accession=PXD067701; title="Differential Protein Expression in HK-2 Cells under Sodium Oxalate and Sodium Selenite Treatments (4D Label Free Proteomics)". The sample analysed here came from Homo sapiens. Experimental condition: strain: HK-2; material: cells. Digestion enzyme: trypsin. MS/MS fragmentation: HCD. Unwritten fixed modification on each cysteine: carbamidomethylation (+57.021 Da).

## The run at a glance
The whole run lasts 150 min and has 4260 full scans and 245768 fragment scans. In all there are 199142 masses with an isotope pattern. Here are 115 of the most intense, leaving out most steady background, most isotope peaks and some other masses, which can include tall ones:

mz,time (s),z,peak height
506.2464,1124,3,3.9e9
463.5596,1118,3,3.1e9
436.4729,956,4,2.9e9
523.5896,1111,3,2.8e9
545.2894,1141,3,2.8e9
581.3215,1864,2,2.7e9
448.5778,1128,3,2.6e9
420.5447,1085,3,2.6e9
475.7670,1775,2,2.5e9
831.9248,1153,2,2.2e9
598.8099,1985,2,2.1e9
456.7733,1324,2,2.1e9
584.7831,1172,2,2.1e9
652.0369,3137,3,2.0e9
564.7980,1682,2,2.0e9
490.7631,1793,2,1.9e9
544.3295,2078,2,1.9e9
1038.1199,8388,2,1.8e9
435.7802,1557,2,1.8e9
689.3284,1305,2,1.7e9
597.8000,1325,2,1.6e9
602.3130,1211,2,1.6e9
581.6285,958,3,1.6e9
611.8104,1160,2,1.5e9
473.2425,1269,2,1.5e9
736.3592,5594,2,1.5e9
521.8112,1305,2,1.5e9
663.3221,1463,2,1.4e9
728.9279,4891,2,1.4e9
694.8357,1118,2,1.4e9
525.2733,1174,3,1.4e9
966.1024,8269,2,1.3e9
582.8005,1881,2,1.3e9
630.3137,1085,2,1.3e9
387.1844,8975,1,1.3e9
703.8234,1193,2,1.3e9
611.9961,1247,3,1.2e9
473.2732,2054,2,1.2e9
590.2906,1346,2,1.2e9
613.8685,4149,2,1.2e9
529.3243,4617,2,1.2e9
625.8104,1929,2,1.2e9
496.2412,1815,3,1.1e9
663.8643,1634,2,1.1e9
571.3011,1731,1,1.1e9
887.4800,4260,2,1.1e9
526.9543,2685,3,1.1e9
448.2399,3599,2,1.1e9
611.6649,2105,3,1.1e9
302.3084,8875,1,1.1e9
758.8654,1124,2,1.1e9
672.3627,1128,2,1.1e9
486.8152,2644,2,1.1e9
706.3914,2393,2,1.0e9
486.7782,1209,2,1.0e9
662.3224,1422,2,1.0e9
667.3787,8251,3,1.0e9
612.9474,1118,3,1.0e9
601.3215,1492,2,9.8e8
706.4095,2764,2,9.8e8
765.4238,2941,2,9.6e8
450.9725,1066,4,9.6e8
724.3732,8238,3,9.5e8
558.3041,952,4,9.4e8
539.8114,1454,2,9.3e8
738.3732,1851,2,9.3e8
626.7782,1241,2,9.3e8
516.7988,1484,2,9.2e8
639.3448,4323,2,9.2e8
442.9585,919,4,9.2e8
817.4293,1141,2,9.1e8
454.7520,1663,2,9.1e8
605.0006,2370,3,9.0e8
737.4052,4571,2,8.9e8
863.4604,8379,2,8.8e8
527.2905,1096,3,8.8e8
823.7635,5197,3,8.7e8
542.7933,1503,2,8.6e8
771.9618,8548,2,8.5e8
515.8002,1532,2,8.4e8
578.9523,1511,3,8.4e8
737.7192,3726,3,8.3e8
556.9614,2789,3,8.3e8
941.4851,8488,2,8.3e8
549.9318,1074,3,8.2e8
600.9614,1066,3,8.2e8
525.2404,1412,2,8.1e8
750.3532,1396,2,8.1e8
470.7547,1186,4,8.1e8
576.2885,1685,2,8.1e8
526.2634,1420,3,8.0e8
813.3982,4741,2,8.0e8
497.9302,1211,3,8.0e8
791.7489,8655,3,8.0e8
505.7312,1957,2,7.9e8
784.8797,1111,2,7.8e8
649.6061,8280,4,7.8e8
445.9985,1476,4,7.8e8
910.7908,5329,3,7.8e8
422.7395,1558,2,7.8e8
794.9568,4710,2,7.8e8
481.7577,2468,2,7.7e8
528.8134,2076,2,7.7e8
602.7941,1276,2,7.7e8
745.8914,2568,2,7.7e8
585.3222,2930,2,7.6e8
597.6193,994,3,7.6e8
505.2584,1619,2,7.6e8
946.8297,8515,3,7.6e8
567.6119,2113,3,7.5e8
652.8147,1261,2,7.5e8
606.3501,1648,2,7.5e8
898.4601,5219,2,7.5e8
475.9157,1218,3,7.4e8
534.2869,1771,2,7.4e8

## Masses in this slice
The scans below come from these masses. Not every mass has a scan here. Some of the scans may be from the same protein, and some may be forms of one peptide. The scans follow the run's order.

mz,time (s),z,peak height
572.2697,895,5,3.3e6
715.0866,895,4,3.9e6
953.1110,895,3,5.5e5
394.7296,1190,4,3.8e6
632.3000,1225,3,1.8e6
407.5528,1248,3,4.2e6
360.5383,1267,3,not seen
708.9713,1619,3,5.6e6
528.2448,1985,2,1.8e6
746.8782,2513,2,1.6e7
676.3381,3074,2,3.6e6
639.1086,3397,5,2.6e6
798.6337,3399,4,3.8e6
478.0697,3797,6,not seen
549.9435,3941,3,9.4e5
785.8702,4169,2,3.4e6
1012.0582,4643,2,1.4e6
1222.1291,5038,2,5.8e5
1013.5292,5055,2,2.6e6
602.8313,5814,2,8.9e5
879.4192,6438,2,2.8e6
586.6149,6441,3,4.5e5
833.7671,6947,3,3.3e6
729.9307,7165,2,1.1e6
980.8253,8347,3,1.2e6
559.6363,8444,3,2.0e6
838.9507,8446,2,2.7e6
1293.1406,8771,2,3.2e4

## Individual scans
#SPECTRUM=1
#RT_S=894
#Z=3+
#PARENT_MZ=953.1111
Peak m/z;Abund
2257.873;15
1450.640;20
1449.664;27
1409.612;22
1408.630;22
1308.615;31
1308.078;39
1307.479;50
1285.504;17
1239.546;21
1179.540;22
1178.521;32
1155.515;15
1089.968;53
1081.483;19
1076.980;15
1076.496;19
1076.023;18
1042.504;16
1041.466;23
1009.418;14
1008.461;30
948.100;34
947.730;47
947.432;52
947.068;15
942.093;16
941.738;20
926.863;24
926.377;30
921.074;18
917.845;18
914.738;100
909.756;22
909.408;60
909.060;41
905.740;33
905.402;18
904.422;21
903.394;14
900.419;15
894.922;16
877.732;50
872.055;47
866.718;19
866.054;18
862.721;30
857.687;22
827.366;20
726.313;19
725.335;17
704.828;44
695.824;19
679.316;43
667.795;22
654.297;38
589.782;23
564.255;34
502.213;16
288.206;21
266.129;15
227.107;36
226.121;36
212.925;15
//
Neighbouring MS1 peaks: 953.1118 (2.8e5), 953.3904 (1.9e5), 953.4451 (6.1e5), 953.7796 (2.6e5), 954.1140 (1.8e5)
Match: KEEDSHTTLHETPTTGNHYPSNHQP, probability 0.90
Identified fragments:
- y2-H2O, 226.121
- y2-NH3, 227.107
- b4, 502.213
- y5-H2O, 564.255
- b10(2+), 589.782
- b11(2+), 654.297
- y12-H2O(2+), 667.795
- y6, 679.316
- b12-H2O(2+), 695.824
- b12(2+), 704.828
- y13(2+), 725.335
- b6, 726.313
- b7, 827.366
- precursor-NH3(3+), 947.432
- b18(2+), 1008.461
- b9, 1041.466
- b19-NH3(2+), 1081.483
- b19(2+), 1089.968
- b10, 1178.521
- b12, 1408.630
- y13, 1449.664

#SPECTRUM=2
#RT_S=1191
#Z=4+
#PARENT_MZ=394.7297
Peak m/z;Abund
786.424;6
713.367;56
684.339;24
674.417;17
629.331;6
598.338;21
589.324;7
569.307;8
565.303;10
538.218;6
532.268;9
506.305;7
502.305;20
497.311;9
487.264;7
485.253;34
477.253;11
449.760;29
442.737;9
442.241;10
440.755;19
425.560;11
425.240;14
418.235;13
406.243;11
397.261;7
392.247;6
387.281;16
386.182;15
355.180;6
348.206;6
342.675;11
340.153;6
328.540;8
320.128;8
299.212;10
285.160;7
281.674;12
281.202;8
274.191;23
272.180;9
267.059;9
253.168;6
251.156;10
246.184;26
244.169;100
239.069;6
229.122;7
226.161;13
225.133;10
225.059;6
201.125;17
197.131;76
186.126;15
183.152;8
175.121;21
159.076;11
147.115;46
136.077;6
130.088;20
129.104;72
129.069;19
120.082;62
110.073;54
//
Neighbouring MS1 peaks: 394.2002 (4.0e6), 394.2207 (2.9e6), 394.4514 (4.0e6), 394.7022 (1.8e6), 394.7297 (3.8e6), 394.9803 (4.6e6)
Match: LRPGIHHSLFGDVK, probability 0.99
Identified fragments:
- immonium H, 110.073
- immonium F, 120.082
- y1-H2O, 129.104
- y1-NH3, 130.088
- y1, 147.115
- b3-H2O(2+), 175.121
- y2, 246.184
- b2-NH3, 253.168
- internal FGD, 320.128
- b7(2+), 406.243
- y4, 418.235
- b8-H2O(2+), 440.755
- y8-H2O(2+), 442.737
- b8(2+), 449.760
- internal HSLF, 485.253
- b9(2+), 506.305
- y5, 565.303
- b6, 674.417

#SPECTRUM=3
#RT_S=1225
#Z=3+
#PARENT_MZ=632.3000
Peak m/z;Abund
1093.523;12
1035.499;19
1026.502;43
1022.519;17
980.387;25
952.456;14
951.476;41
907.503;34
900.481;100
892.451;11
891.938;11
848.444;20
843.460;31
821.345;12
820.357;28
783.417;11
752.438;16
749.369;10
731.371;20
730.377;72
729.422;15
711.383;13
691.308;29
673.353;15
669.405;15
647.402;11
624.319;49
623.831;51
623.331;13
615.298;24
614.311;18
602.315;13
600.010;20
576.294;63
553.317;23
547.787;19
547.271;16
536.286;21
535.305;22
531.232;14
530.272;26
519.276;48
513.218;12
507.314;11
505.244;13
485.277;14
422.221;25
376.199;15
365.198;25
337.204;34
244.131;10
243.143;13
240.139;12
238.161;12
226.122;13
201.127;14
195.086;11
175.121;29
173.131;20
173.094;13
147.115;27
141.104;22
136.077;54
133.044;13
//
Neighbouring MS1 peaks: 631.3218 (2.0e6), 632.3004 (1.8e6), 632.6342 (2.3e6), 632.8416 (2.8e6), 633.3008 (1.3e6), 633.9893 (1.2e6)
Match: NKIEPLGYCEDAESNR, probability 0.99
Identified fragments:
- immonium C(cam), 133.044
- immonium Y, 136.077
- y1, 175.121
- b2-NH3, 226.122
- b4(2+), 243.143
- y3, 376.199
- b4, 485.277
- y4, 505.244
- y6, 691.308
- b7, 752.438
- y7, 820.357
- y8, 980.387

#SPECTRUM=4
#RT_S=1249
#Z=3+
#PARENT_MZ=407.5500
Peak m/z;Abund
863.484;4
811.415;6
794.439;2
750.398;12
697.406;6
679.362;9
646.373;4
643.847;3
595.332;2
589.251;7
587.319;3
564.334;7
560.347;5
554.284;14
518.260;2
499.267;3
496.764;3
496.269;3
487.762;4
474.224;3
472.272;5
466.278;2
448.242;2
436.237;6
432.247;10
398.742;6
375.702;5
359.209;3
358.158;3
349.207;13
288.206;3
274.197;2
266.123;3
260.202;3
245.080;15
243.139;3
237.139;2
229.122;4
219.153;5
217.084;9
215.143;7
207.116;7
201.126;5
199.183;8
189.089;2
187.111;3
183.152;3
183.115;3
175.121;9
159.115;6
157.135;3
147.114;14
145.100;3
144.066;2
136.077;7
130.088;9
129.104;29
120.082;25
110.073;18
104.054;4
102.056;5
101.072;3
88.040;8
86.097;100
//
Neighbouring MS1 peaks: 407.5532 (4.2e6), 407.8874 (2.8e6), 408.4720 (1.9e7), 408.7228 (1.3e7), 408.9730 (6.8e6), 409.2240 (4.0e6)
Match: IDELADKFNR, probability 0.90
Identified fragments:
- immonium L/I, 86.097
- immonium D, 88.040
- immonium E, 102.056
- immonium F, 120.082
- y1, 175.121
- a2, 201.126
- internal EL-CO, 215.143
- internal DE-CO, 217.084
- b2, 229.122
- internal EL, 243.139
- internal DE, 245.080
- y6(2+), 375.702
- y7(2+), 432.247
- y3, 436.237
- y8-H2O(2+), 487.762
- y8(2+), 496.764
- y9(2+), 554.284
- y4, 564.334
- y5, 679.362
- y6, 750.398
- y7, 863.484

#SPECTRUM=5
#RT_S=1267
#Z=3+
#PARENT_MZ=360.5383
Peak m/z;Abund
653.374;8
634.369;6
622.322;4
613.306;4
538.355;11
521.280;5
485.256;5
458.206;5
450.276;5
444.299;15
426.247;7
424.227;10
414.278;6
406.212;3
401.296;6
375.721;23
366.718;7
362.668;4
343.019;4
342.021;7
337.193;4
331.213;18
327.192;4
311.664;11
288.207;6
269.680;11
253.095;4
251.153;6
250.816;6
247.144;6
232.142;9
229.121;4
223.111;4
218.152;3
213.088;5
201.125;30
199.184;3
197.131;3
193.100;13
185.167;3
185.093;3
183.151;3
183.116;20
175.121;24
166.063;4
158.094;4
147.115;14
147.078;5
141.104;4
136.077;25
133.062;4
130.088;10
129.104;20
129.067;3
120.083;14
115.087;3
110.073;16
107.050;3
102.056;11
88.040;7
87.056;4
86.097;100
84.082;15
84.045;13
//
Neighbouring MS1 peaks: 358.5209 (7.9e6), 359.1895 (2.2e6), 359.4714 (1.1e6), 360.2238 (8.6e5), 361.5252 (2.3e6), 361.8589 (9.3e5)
Match: EVTPDHLIR, probability 0.99
Identified fragments:
- immonium E-H2O, 84.045
- immonium L/I, 86.097
- immonium D, 88.040
- a1, 102.056
- immonium H, 110.073
- y1-NH3, 158.094
- y1, 175.121
- internal PD-CO, 185.093
- a2, 201.125
- internal PD, 213.088
- b2, 229.121
- y6(3+), 250.816
- internal HL, 251.153
- internal DH, 253.095
- y4(2+), 269.680
- y2, 288.207
- y5(2+), 327.192
- y6-H2O(2+), 366.718
- y6(2+), 375.721
- y3, 401.296
- y7(2+), 426.247
- y4, 538.355

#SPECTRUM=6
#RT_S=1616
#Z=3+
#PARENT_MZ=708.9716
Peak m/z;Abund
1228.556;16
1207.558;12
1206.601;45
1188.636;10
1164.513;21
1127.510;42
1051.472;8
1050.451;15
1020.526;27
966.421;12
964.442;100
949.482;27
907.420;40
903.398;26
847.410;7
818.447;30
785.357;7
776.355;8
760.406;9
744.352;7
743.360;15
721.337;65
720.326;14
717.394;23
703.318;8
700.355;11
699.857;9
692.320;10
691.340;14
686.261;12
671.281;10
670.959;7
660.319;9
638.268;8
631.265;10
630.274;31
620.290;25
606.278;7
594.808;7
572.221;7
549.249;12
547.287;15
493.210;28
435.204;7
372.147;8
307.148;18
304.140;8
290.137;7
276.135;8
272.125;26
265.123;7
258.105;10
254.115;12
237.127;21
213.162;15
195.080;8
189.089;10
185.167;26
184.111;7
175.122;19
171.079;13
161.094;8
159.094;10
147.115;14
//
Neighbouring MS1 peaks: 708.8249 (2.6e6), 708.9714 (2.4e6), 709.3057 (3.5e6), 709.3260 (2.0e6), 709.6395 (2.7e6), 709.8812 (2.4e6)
Match: NPCNAEFQNFCIHGECK, probability 0.99
Identified fragments:
- y1, 147.115
- a2, 184.111
- b2-NH3, 195.080
- y2, 307.148
- y4, 493.210
- internal PCNAE, 572.221
- y5, 630.274
- y10-NH3(2+), 638.268
- y16(3+), 670.959
- b6, 686.261
- y11(2+), 720.326
- y6, 743.360
- y7, 903.398
- y8, 1050.451
- y9, 1164.513

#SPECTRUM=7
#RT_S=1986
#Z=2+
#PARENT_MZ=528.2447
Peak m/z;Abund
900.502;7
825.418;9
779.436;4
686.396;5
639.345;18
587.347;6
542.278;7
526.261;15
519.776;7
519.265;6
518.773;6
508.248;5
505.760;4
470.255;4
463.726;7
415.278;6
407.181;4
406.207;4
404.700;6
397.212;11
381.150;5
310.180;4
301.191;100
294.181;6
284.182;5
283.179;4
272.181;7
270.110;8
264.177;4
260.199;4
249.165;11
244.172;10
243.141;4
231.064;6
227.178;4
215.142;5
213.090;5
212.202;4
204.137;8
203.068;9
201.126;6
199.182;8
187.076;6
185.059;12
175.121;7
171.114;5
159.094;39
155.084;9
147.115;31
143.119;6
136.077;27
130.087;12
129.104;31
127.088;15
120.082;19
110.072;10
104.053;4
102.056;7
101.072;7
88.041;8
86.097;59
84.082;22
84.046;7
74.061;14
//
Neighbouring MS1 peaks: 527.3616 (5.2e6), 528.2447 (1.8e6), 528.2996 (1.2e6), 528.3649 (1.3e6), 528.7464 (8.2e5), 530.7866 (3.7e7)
Match: DDWIESYK, probability 0.99
Identified fragments:
- immonium E-H2O, 84.046
- immonium K-NH3, 84.082
- immonium L/I, 86.097
- a1, 88.041
- immonium E, 102.056
- y1-H2O, 129.104
- y1-NH3, 130.087
- immonium Y, 136.077
- y1, 147.115
- immonium W, 159.094
- a2, 203.068
- b2, 231.064
- y2, 310.180
- y3, 397.212
- y6-NH3(2+), 404.700
- y4-H2O, 508.248
- y4, 526.261
- y5, 639.345
- y6, 825.418

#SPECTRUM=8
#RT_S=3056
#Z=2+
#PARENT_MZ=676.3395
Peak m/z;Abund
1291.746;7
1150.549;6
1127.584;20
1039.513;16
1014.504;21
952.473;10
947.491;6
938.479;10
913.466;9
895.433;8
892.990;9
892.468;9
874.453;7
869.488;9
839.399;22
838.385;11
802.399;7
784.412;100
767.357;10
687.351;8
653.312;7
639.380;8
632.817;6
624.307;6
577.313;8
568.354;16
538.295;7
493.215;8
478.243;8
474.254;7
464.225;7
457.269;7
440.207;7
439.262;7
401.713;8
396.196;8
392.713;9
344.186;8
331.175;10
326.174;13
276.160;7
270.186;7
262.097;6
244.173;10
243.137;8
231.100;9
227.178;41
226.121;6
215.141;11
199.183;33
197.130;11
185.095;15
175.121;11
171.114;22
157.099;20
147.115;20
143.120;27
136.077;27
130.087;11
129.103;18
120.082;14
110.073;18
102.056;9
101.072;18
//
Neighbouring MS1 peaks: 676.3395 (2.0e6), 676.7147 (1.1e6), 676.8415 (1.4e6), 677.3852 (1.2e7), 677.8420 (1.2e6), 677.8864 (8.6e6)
Match: SPQTVWDYVEK, probability 0.99
Identified fragments:
- immonium Q, 101.072
- immonium E, 102.056
- y1-H2O, 129.103
- y1-NH3, 130.087
- immonium Y, 136.077
- y1, 147.115
- a2, 157.099
- b2, 185.095
- y2, 276.160
- b4-H2O, 396.196
- y4, 538.295
- y10-NH3(2+), 624.307
- y10(2+), 632.817
- y5, 653.312
- y6, 839.399
- y7, 938.479
- y8, 1039.513
- y9-NH3, 1150.549

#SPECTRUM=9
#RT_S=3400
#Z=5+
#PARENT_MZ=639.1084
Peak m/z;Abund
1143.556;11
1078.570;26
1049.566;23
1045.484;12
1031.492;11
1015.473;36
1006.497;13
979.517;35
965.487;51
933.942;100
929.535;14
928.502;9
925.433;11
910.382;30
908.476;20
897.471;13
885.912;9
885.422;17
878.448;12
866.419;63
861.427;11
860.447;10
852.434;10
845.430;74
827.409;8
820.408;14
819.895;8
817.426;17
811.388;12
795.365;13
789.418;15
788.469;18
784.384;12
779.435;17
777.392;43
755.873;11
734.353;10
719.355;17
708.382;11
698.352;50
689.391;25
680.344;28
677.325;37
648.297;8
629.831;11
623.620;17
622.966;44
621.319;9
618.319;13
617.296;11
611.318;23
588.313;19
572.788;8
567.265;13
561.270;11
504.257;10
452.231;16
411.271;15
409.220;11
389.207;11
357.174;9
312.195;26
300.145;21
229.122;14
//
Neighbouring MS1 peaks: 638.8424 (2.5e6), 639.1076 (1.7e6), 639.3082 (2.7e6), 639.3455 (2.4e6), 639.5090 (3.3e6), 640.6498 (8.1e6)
Match: LRPEDSFMSVYPMQTEHHQTPLDYNR, probability 0.99
Identified fragments:
- internal TPL, 312.195
- y6(2+), 389.207
- y3, 452.231
- y4, 567.265
- b10-H2O(2+), 572.788
- b5, 611.318
- y15(3+), 622.966
- y16(3+), 677.325
- y5, 680.344
- b6, 698.352
- y12(2+), 755.873
- y6, 777.392
- y13-NH3(2+), 811.388
- a7, 817.426
- y13(2+), 819.895
- b7-H2O, 827.409
- b7, 845.430
- y7-H2O, 860.447
- y7-NH3, 861.427
- y7, 878.448
- y14(2+), 885.422
- y15-NH3(2+), 925.433
- y15(2+), 933.942
- y8, 1006.497
- y16(2+), 1015.473
- b9-H2O, 1045.484
- y9, 1143.556

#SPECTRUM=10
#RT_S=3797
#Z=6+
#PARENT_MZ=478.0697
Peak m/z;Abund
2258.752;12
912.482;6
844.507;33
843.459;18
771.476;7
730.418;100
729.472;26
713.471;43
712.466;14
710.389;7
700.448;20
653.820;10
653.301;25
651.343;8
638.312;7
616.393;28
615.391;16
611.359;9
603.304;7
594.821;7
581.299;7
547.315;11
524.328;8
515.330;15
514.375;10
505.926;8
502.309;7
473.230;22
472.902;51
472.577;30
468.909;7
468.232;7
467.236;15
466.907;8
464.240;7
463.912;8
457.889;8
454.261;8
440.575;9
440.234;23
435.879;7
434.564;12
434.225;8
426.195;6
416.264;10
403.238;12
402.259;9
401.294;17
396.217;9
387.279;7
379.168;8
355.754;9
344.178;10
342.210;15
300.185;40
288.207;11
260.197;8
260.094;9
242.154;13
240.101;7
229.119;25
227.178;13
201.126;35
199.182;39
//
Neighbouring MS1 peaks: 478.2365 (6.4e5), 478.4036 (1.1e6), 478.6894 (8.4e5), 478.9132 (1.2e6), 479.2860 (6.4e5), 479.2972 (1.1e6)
Match: SDGFPTYHLACVVDDHHMGISHVLR, probability 0.90
Identified fragments:
- y6(3+), 242.154
- b3, 260.094
- y2, 288.207
- y3, 387.279
- y10(3+), 396.217
- y11(3+), 434.564
- y12(3+), 472.902
- y13(3+), 505.926
- y4, 524.328
- y5, 611.359
- y11(2+), 651.343

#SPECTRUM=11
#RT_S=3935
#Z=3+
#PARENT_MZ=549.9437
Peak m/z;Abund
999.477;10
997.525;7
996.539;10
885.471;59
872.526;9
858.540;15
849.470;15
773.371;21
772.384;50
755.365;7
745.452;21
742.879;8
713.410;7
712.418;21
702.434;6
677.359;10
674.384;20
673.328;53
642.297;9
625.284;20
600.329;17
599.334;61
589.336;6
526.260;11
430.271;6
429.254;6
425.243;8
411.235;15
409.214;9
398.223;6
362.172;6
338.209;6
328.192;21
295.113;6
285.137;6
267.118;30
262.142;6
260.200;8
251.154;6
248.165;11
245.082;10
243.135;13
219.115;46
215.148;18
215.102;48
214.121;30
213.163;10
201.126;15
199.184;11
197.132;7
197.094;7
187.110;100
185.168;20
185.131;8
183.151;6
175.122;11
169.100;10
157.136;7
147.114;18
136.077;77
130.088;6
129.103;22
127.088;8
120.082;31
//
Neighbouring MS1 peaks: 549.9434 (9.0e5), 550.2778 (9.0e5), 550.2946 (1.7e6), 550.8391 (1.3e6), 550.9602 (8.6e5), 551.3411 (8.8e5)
Match: YMDEIFHLPQAQR, probability 0.99
Identified fragments:
- immonium F, 120.082
- immonium Y, 136.077
- y1, 175.122
- a2, 267.118
- b2, 295.113
- internal IFH, 398.223
- y7(2+), 425.243
- y5, 599.334
- b11(2+), 673.328
- y11(2+), 677.359
- y6, 712.418
- y12(2+), 742.879
- y7, 849.470
- y8, 996.539

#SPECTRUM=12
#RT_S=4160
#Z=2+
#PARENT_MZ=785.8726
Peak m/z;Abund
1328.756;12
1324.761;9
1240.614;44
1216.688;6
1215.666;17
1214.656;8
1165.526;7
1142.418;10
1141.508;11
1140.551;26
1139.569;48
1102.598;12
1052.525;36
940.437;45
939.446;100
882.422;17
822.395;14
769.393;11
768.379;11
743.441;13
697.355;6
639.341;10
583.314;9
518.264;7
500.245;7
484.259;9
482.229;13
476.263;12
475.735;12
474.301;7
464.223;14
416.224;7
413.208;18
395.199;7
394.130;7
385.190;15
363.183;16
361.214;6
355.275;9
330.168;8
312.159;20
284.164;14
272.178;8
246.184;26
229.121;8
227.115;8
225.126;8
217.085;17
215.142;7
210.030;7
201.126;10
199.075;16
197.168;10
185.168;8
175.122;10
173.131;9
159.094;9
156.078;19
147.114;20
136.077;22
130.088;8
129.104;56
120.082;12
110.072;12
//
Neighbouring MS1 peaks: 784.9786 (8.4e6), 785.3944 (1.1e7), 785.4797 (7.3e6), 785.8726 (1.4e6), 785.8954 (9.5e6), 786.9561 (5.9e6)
Match: [+42.0106]-SLYDDLGVETSDSK, probability 0.60; else none of these, probability 0.40
Identified fragments:
- y1-H2O, 129.104
- y1-NH3, 130.088
- immonium Y, 136.077
- y1, 147.114
- a2, 215.142
- b2-H2O, 225.126
- y8, 822.395
- y11, 1165.526

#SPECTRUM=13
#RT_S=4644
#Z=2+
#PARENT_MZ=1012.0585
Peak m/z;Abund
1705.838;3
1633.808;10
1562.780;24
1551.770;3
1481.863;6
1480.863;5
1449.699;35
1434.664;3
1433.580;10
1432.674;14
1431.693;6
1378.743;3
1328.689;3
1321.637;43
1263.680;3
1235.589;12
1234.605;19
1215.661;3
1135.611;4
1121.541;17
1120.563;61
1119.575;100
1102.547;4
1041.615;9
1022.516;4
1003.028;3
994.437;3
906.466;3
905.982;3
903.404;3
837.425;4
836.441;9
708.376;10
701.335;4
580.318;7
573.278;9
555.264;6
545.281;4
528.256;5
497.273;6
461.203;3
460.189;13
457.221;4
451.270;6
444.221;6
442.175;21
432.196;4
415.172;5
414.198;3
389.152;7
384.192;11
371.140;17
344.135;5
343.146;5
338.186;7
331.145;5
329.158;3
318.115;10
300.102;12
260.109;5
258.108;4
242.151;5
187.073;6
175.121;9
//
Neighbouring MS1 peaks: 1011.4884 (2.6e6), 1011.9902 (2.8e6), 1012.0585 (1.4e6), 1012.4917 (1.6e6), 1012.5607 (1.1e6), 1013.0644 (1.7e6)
Match: IVSMTLDKEYDVAVQAIK, probability 0.60; else LCRRPWAARVPAENLGR via the M+1 peak, probability 0.15; else none of these, probability 0.25
The evidence is split between these peptides.
Identified fragments, assuming the first:
- y16(2+), 905.982
- precursor-H2O(2+), 1003.028
- y10, 1135.611
- y11, 1263.680
- y12, 1378.743

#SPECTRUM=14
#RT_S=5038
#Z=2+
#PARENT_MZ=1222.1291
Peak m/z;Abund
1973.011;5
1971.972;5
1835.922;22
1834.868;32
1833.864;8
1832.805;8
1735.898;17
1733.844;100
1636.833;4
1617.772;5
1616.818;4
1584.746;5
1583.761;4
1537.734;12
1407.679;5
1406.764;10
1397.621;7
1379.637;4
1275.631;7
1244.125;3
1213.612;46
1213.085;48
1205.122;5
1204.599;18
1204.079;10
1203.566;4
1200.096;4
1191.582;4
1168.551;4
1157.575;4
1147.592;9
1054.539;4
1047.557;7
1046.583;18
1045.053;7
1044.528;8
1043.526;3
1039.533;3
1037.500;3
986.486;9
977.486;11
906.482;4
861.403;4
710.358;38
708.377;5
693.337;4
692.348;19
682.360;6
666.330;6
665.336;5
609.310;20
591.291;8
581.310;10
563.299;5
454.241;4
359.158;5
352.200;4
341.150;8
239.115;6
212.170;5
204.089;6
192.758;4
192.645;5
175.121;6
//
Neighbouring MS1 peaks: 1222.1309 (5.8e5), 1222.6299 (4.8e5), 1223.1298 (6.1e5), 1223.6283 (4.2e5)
Match: EQTLHTPVMMQTPQLTSTIMR, probability 0.99
Identified fragments:
- y1, 175.121
- internal HT, 239.115
- b3-H2O, 341.150
- internal TLH, 352.200
- b3, 359.158
- a5, 581.310
- b5-H2O, 591.291
- b5, 609.310
- b6-H2O, 692.348
- y6, 708.377
- b6, 710.358
- b8, 906.482
- y17-H2O(2+), 977.486
- y17(2+), 986.486
- b9, 1037.500
- y9, 1046.583
- y10, 1147.592
- y20(2+), 1157.575
- b10, 1168.551
- precursor-H2O(2+), 1213.085
- precursor-NH3(2+), 1213.612
- b12-H2O, 1379.637
- y13, 1537.734
- y14, 1636.833
- y15, 1733.844
- y17, 1971.972

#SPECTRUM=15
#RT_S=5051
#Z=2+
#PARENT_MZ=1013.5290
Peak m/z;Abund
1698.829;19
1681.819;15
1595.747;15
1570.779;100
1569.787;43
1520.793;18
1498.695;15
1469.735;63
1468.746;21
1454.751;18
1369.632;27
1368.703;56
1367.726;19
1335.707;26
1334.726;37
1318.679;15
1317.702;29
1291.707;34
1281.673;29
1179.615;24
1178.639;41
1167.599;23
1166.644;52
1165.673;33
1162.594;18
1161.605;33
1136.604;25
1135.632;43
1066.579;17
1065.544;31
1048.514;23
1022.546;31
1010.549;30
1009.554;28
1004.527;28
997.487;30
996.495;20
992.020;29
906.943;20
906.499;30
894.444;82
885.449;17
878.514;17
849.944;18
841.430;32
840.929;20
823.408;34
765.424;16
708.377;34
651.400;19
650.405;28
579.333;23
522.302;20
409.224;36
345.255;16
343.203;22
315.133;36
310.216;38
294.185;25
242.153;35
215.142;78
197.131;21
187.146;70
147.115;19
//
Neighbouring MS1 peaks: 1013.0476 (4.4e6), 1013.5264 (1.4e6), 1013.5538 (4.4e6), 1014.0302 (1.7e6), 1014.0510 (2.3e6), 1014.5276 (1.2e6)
Match: unidentified

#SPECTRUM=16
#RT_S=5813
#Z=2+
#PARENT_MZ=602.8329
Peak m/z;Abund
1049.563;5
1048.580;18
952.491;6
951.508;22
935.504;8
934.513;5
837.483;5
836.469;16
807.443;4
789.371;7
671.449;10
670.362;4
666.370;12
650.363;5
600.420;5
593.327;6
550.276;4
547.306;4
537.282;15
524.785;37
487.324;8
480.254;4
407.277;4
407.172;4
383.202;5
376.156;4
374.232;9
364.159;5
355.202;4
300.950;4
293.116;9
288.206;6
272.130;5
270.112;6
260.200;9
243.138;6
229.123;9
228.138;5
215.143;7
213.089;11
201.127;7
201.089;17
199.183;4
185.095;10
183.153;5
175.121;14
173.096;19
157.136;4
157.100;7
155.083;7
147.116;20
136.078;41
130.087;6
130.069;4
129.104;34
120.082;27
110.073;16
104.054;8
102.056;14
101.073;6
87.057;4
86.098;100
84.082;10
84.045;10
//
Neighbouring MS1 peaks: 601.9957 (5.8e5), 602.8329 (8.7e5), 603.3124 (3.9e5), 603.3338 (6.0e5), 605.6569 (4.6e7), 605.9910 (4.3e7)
Match: GVPDGIMQFIK, probability 0.99
Identified fragments:
- immonium Q-NH3, 84.045
- immonium K-NH3, 84.082
- immonium L/I, 86.098
- immonium Q, 101.073
- immonium M, 104.054
- immonium F, 120.082
- a2, 129.104
- y1-NH3, 130.087
- y1, 147.116
- b2, 157.100
- internal PD-CO, 185.095
- internal PD, 213.089
- y2, 260.200
- internal PDG, 270.112
- y3, 407.277
- y9(2+), 524.785
- y5, 666.370
- y7, 836.469
- y8, 951.508
- y9, 1048.580

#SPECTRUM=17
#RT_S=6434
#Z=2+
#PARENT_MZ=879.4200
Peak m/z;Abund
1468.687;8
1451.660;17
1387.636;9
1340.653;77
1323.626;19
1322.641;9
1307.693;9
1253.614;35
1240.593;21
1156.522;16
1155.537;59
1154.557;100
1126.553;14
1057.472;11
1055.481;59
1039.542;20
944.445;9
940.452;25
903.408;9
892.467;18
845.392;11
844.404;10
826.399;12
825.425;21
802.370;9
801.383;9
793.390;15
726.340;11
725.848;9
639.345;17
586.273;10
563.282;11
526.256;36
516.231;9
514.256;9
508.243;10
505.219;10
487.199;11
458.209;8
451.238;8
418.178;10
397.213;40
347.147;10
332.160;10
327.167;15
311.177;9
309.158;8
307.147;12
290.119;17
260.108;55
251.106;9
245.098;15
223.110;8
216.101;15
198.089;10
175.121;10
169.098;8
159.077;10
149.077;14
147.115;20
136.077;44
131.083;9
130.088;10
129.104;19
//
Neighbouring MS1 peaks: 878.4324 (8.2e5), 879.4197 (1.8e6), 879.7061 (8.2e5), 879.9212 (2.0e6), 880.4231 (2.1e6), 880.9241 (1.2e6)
Against scan 7, this peptide measures about 702.35 Da heavier. Recurring here: scan 7's y1, y3, y4, y5 and y6.
Match: SAMQSVVDDWIESYK, probability 0.99
Identified fragments:
- y1-H2O, 129.104
- y1-NH3, 130.088
- a2, 131.083
- immonium Y, 136.077
- y1, 147.115
- b2, 159.077
- internal QS-H2O, 198.089
- internal QS, 216.101
- internal SY-CO, 223.110
- internal SY, 251.106
- internal MQ, 260.108
- b3, 290.119
- y3, 397.213
- b4, 418.178
- b5-H2O, 487.199
- b5, 505.219
- y4-H2O, 508.243
- y4, 526.256
- b6-H2O, 586.273
- y5, 639.345
- y12-H2O(2+), 725.848
- y12-NH3(2+), 726.340
- y6, 825.425
- y7, 940.452
- y8, 1055.481
- y9, 1154.557
- y10, 1253.614
- y11-H2O, 1322.641
- y11-NH3, 1323.626
- y11, 1340.653
- y12-NH3, 1451.660
- y12, 1468.687

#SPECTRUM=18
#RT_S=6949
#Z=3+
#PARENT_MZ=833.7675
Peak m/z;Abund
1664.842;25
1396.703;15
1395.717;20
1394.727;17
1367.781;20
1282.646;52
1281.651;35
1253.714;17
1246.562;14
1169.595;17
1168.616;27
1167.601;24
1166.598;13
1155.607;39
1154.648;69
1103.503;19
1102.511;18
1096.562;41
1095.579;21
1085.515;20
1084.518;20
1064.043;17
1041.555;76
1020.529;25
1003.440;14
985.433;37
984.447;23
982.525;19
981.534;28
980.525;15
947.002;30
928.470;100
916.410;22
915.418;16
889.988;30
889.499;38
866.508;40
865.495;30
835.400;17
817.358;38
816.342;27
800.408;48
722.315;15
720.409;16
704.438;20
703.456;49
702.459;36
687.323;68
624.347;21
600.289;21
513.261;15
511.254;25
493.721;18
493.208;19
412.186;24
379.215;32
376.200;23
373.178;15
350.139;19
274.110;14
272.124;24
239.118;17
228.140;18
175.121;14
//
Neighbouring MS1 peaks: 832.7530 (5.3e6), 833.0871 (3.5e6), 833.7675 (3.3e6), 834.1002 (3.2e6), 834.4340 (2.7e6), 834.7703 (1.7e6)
Match: VGDTSFDLPEANVLIQISSHGGSR, probability 0.99
Identified fragments:
- y1, 175.121
- b3, 272.124
- internal SFD, 350.139
- b4, 373.178
- y4, 376.200
- internal PEAN, 412.186
- internal PEANV, 511.254
- y5, 513.261
- y6, 600.289
- y7, 687.323
- b7, 722.315
- y8, 800.408
- b8-H2O, 817.358
- b8, 835.400
- y17(2+), 889.499
- y9, 928.470
- y18(2+), 947.002
- y19(2+), 1020.529
- y10, 1041.555
- y20(2+), 1064.043
- y11, 1154.648
- b12, 1246.562
- y12, 1253.714
- y16, 1664.842

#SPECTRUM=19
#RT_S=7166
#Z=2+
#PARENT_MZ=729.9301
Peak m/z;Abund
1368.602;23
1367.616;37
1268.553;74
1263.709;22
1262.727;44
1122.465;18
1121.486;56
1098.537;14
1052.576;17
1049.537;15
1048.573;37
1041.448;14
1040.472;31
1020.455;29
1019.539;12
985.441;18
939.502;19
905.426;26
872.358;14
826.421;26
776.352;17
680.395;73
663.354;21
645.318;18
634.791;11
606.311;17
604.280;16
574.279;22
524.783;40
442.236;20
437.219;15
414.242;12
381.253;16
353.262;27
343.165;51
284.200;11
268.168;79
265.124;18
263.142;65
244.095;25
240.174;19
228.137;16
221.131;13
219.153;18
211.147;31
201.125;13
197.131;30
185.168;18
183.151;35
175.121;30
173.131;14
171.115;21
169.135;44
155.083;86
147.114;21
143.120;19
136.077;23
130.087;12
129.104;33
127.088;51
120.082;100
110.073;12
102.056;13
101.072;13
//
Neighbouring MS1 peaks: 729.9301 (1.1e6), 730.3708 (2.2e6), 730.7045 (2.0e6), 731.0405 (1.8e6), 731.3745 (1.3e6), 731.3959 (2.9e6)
Match: VPPLLIYGPFGTGK, probability 0.99
Identified fragments:
- immonium F, 120.082
- y1-H2O, 129.104
- y1-NH3, 130.087
- immonium Y, 136.077
- y1, 147.114
- a2, 169.135
- b2, 197.131
- y7, 663.354
- y13(2+), 680.395
- y8, 826.421
- y9, 939.502
- y12, 1262.727
Likely interfering peptide: GPLLVQDVVFTDEMAHFDR/3 at m/z 730.37, with b2 155.083, y1 175.121, b3 268.168, b4 381.253, y3 437.219, y4 574.279, y5 645.318, y9 1121.486, y10 1268.553, y11 1367.616

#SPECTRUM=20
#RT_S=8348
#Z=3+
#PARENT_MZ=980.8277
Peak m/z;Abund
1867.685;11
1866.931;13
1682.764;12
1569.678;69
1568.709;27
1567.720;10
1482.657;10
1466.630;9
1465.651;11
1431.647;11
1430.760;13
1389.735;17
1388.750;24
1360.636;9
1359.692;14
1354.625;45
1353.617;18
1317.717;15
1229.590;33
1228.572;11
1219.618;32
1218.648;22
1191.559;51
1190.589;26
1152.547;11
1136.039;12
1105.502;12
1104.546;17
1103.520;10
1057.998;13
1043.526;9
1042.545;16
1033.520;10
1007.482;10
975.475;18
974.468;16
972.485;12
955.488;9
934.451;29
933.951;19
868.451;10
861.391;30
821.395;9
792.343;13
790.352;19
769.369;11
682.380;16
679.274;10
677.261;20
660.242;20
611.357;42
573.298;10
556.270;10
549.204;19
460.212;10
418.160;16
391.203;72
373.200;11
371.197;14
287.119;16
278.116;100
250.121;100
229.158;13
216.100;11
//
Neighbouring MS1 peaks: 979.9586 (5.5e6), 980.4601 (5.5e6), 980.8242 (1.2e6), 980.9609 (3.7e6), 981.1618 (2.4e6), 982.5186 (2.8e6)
Match: ALEGLGEGVTFPAMHAMWSSWAPPLER, probability 0.90
Identified fragments:
- b4, 371.197
- y5, 611.357
- y6, 682.380
- y7, 868.451
- y16(2+), 933.951
- y16(2+) isotope, 934.451
- y8, 955.488
- y17(2+), 1007.482
- y9, 1042.545
- y18(2+), 1057.998
- y20(2+), 1136.039
- y21-H2O(2+), 1191.559
- y13, 1567.720

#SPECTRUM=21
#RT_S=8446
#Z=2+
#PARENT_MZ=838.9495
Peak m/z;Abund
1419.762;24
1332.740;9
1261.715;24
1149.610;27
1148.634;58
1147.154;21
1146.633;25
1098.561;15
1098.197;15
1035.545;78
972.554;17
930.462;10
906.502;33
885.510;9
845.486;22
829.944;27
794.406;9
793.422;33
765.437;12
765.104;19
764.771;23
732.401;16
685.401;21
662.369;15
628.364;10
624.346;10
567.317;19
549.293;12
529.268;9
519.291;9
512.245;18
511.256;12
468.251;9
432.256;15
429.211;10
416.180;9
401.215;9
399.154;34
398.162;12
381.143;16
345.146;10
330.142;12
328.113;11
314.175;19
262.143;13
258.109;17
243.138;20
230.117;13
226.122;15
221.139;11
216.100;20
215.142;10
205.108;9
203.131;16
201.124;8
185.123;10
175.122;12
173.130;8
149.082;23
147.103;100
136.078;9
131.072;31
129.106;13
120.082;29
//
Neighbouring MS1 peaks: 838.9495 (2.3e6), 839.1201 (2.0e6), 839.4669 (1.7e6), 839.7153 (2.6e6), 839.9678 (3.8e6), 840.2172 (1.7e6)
Match: QESALIEIMLCTIR, probability 0.99
Identified fragments:
- y1, 175.122
- a2, 230.117
- b2, 258.109
- b3-NH3, 328.113
- b3, 345.146
- b4-H2O, 398.162
- b4-NH3, 399.154
- b4, 416.180
- b5-H2O, 511.256
- b5-NH3, 512.245
- b5, 529.268
- y4, 549.293
- b6-H2O, 624.346
- y5, 662.369
- y6, 793.422
- precursor-H2O(2+), 829.944
- y7, 906.502
- y8, 1035.545
- y9, 1148.634
- y10, 1261.715
- y11, 1332.740
- y12, 1419.762

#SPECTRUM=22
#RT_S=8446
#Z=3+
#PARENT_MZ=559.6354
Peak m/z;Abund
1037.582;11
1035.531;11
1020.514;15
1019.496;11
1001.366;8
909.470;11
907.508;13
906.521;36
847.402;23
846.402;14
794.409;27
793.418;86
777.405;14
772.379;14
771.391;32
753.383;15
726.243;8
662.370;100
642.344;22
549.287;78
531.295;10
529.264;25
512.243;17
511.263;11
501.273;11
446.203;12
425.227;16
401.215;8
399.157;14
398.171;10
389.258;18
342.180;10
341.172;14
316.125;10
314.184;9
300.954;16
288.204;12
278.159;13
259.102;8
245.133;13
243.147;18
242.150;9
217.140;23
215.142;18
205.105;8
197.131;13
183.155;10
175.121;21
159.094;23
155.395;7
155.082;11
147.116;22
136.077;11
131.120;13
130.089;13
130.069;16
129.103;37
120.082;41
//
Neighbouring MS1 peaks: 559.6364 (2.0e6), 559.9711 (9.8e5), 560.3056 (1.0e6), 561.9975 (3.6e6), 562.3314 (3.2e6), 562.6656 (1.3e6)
Same neutral mass as scan 21, at another charge and at about the same time. Shared peaks include scan 21's b5, y1, y4, y5, y6 and y8.
Match: QESALIEIMLCTIR, probability 0.99
Identified fragments:
- y1, 175.121
- internal TI-H2O, 197.131
- internal TI, 215.142
- internal IM-CO, 217.140
- internal IM, 245.133
- y2, 288.204
- y3, 389.258
- b4-H2O, 398.171
- b4-NH3, 399.157
- a5, 501.273
- b5-H2O, 511.263
- b5-NH3, 512.243
- b5, 529.264
- y4, 549.287
- b6, 642.344
- y5, 662.370
- b7-H2O, 753.383
- b7, 771.391
- y6, 793.418
- y8, 1035.531

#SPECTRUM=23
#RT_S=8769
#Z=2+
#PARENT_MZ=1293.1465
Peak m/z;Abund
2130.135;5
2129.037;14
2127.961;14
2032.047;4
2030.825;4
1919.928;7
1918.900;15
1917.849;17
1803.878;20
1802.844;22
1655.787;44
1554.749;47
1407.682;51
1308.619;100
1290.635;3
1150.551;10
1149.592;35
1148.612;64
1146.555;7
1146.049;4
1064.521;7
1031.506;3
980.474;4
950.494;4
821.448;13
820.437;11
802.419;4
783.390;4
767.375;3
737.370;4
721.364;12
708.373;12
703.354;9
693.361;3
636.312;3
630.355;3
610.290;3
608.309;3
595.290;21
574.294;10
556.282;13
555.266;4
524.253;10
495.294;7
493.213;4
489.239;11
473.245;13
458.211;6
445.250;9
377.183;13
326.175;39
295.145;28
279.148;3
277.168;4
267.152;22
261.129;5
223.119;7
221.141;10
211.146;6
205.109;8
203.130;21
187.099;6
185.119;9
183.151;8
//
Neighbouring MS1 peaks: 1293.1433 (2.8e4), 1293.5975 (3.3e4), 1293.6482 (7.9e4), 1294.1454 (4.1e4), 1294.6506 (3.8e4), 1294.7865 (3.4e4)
Match: FFYPLDFTFVCPTEIIAFSDR, probability 0.99
Identified fragments:
- internal PL-CO, 183.151
- internal PL, 211.146
- a2, 267.152
- b2, 295.145
- y3, 377.183
- b3, 458.211
- y4, 524.253
- b4, 555.266
- y5, 595.290
- y6, 708.373
- y7, 821.448
- y8, 950.494
- b8, 1031.506
- y18(2+), 1064.521
- y19(2+), 1146.049
- y19(2+) isotope, 1146.555
- y10, 1148.612
- y11-H2O, 1290.635
- y11, 1308.619
- y12, 1407.682
- y13, 1554.749
- y14, 1655.787
- y15, 1802.844

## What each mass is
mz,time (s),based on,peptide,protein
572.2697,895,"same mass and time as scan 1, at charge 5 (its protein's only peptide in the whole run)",KEEDSHTTLHETPTTGNHYPSNHQP,PLPP1 (rests on one peptide)
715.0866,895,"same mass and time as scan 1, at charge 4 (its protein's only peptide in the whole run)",KEEDSHTTLHETPTTGNHYPSNHQP,PLPP1 (rests on one peptide)
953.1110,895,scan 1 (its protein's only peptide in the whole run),KEEDSHTTLHETPTTGNHYPSNHQP,PLPP1 (rests on one peptide)
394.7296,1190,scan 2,LRPGIHHSLFGDVK,MAGED2
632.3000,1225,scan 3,NKIEPLGYCEDAESNR,PHF3
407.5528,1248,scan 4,IDELADKFNR,STAG2
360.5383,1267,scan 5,EVTPDHLIR,PHF3
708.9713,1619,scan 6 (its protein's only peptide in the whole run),NPCNAEFQNFCIHGECK,AREG (rests on one peptide)
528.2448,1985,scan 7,DDWIESYK,STAG2 (or a close relative)
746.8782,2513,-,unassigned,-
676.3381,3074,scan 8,SPQTVWDYVEK,PHF3
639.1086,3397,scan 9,LRPEDSFMSVYPMQTEHHQTPLDYNR,STAG2
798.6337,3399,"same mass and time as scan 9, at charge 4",LRPEDSFMSVYPMQTEHHQTPLDYNR,STAG2
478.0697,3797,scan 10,SDGFPTYHLACVVDDHHMGISHVLR,EARS2
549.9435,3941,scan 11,YMDEIFHLPQAQR,ALG10 (or a close relative)
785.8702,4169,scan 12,[+42.0106]-SLYDDLGVETSDSK (uncertain),"RBM17, if the peptide is right"
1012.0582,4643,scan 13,IVSMTLDKEYDVAVQAIK (uncertain),"STAG2, if the peptide is right"
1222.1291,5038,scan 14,EQTLHTPVMMQTPQLTSTIMR,STAG2
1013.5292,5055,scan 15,unassigned,-
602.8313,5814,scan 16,GVPDGIMQFIK,ERCC3
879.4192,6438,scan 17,SAMQSVVDDWIESYK,STAG2 (or a close relative)
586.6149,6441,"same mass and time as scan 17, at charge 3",SAMQSVVDDWIESYK,STAG2 (or a close relative)
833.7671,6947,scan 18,VGDTSFDLPEANVLIQISSHGGSR,ERCC3
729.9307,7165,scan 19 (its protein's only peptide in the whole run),VPPLLIYGPFGTGK,HELZ2 (rests on one peptide)
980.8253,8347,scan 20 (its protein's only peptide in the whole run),ALEGLGEGVTFPAMHAMWSSWAPPLER,SLC17A5 (rests on one peptide)
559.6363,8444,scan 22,QESALIEIMLCTIR,STAG2
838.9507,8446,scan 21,QESALIEIMLCTIR,STAG2
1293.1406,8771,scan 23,FFYPLDFTFVCPTEIIAFSDR,PRDX1

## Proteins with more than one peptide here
- Scans 3, 5 and 8: 3 peptides of PHD finger protein 3 (PHF3, Q92576). These scans cover residues 394-409, 1004-1012 and 1250-1260 of its 2039 residues.
- Scans 4, 7, 9, 14, 17, 21 and 22: 6 peptides of Cohesin subunit SA-2 (STAG2, Q8N3U4). These scans cover residues 93-107, 517-530, 658-667, 1107-1127 and 1132-1157 of its 1231 residues. 2 of the peptides could also come from a close relative. Scan 13 may belong here too.
- Scans 16 and 18: 2 peptides of General transcription and DNA repair factor IIH helicase/translocase subunit XPB (ERCC3, P19447). These scans cover residues 147-157 and 610-633 of its 782 residues.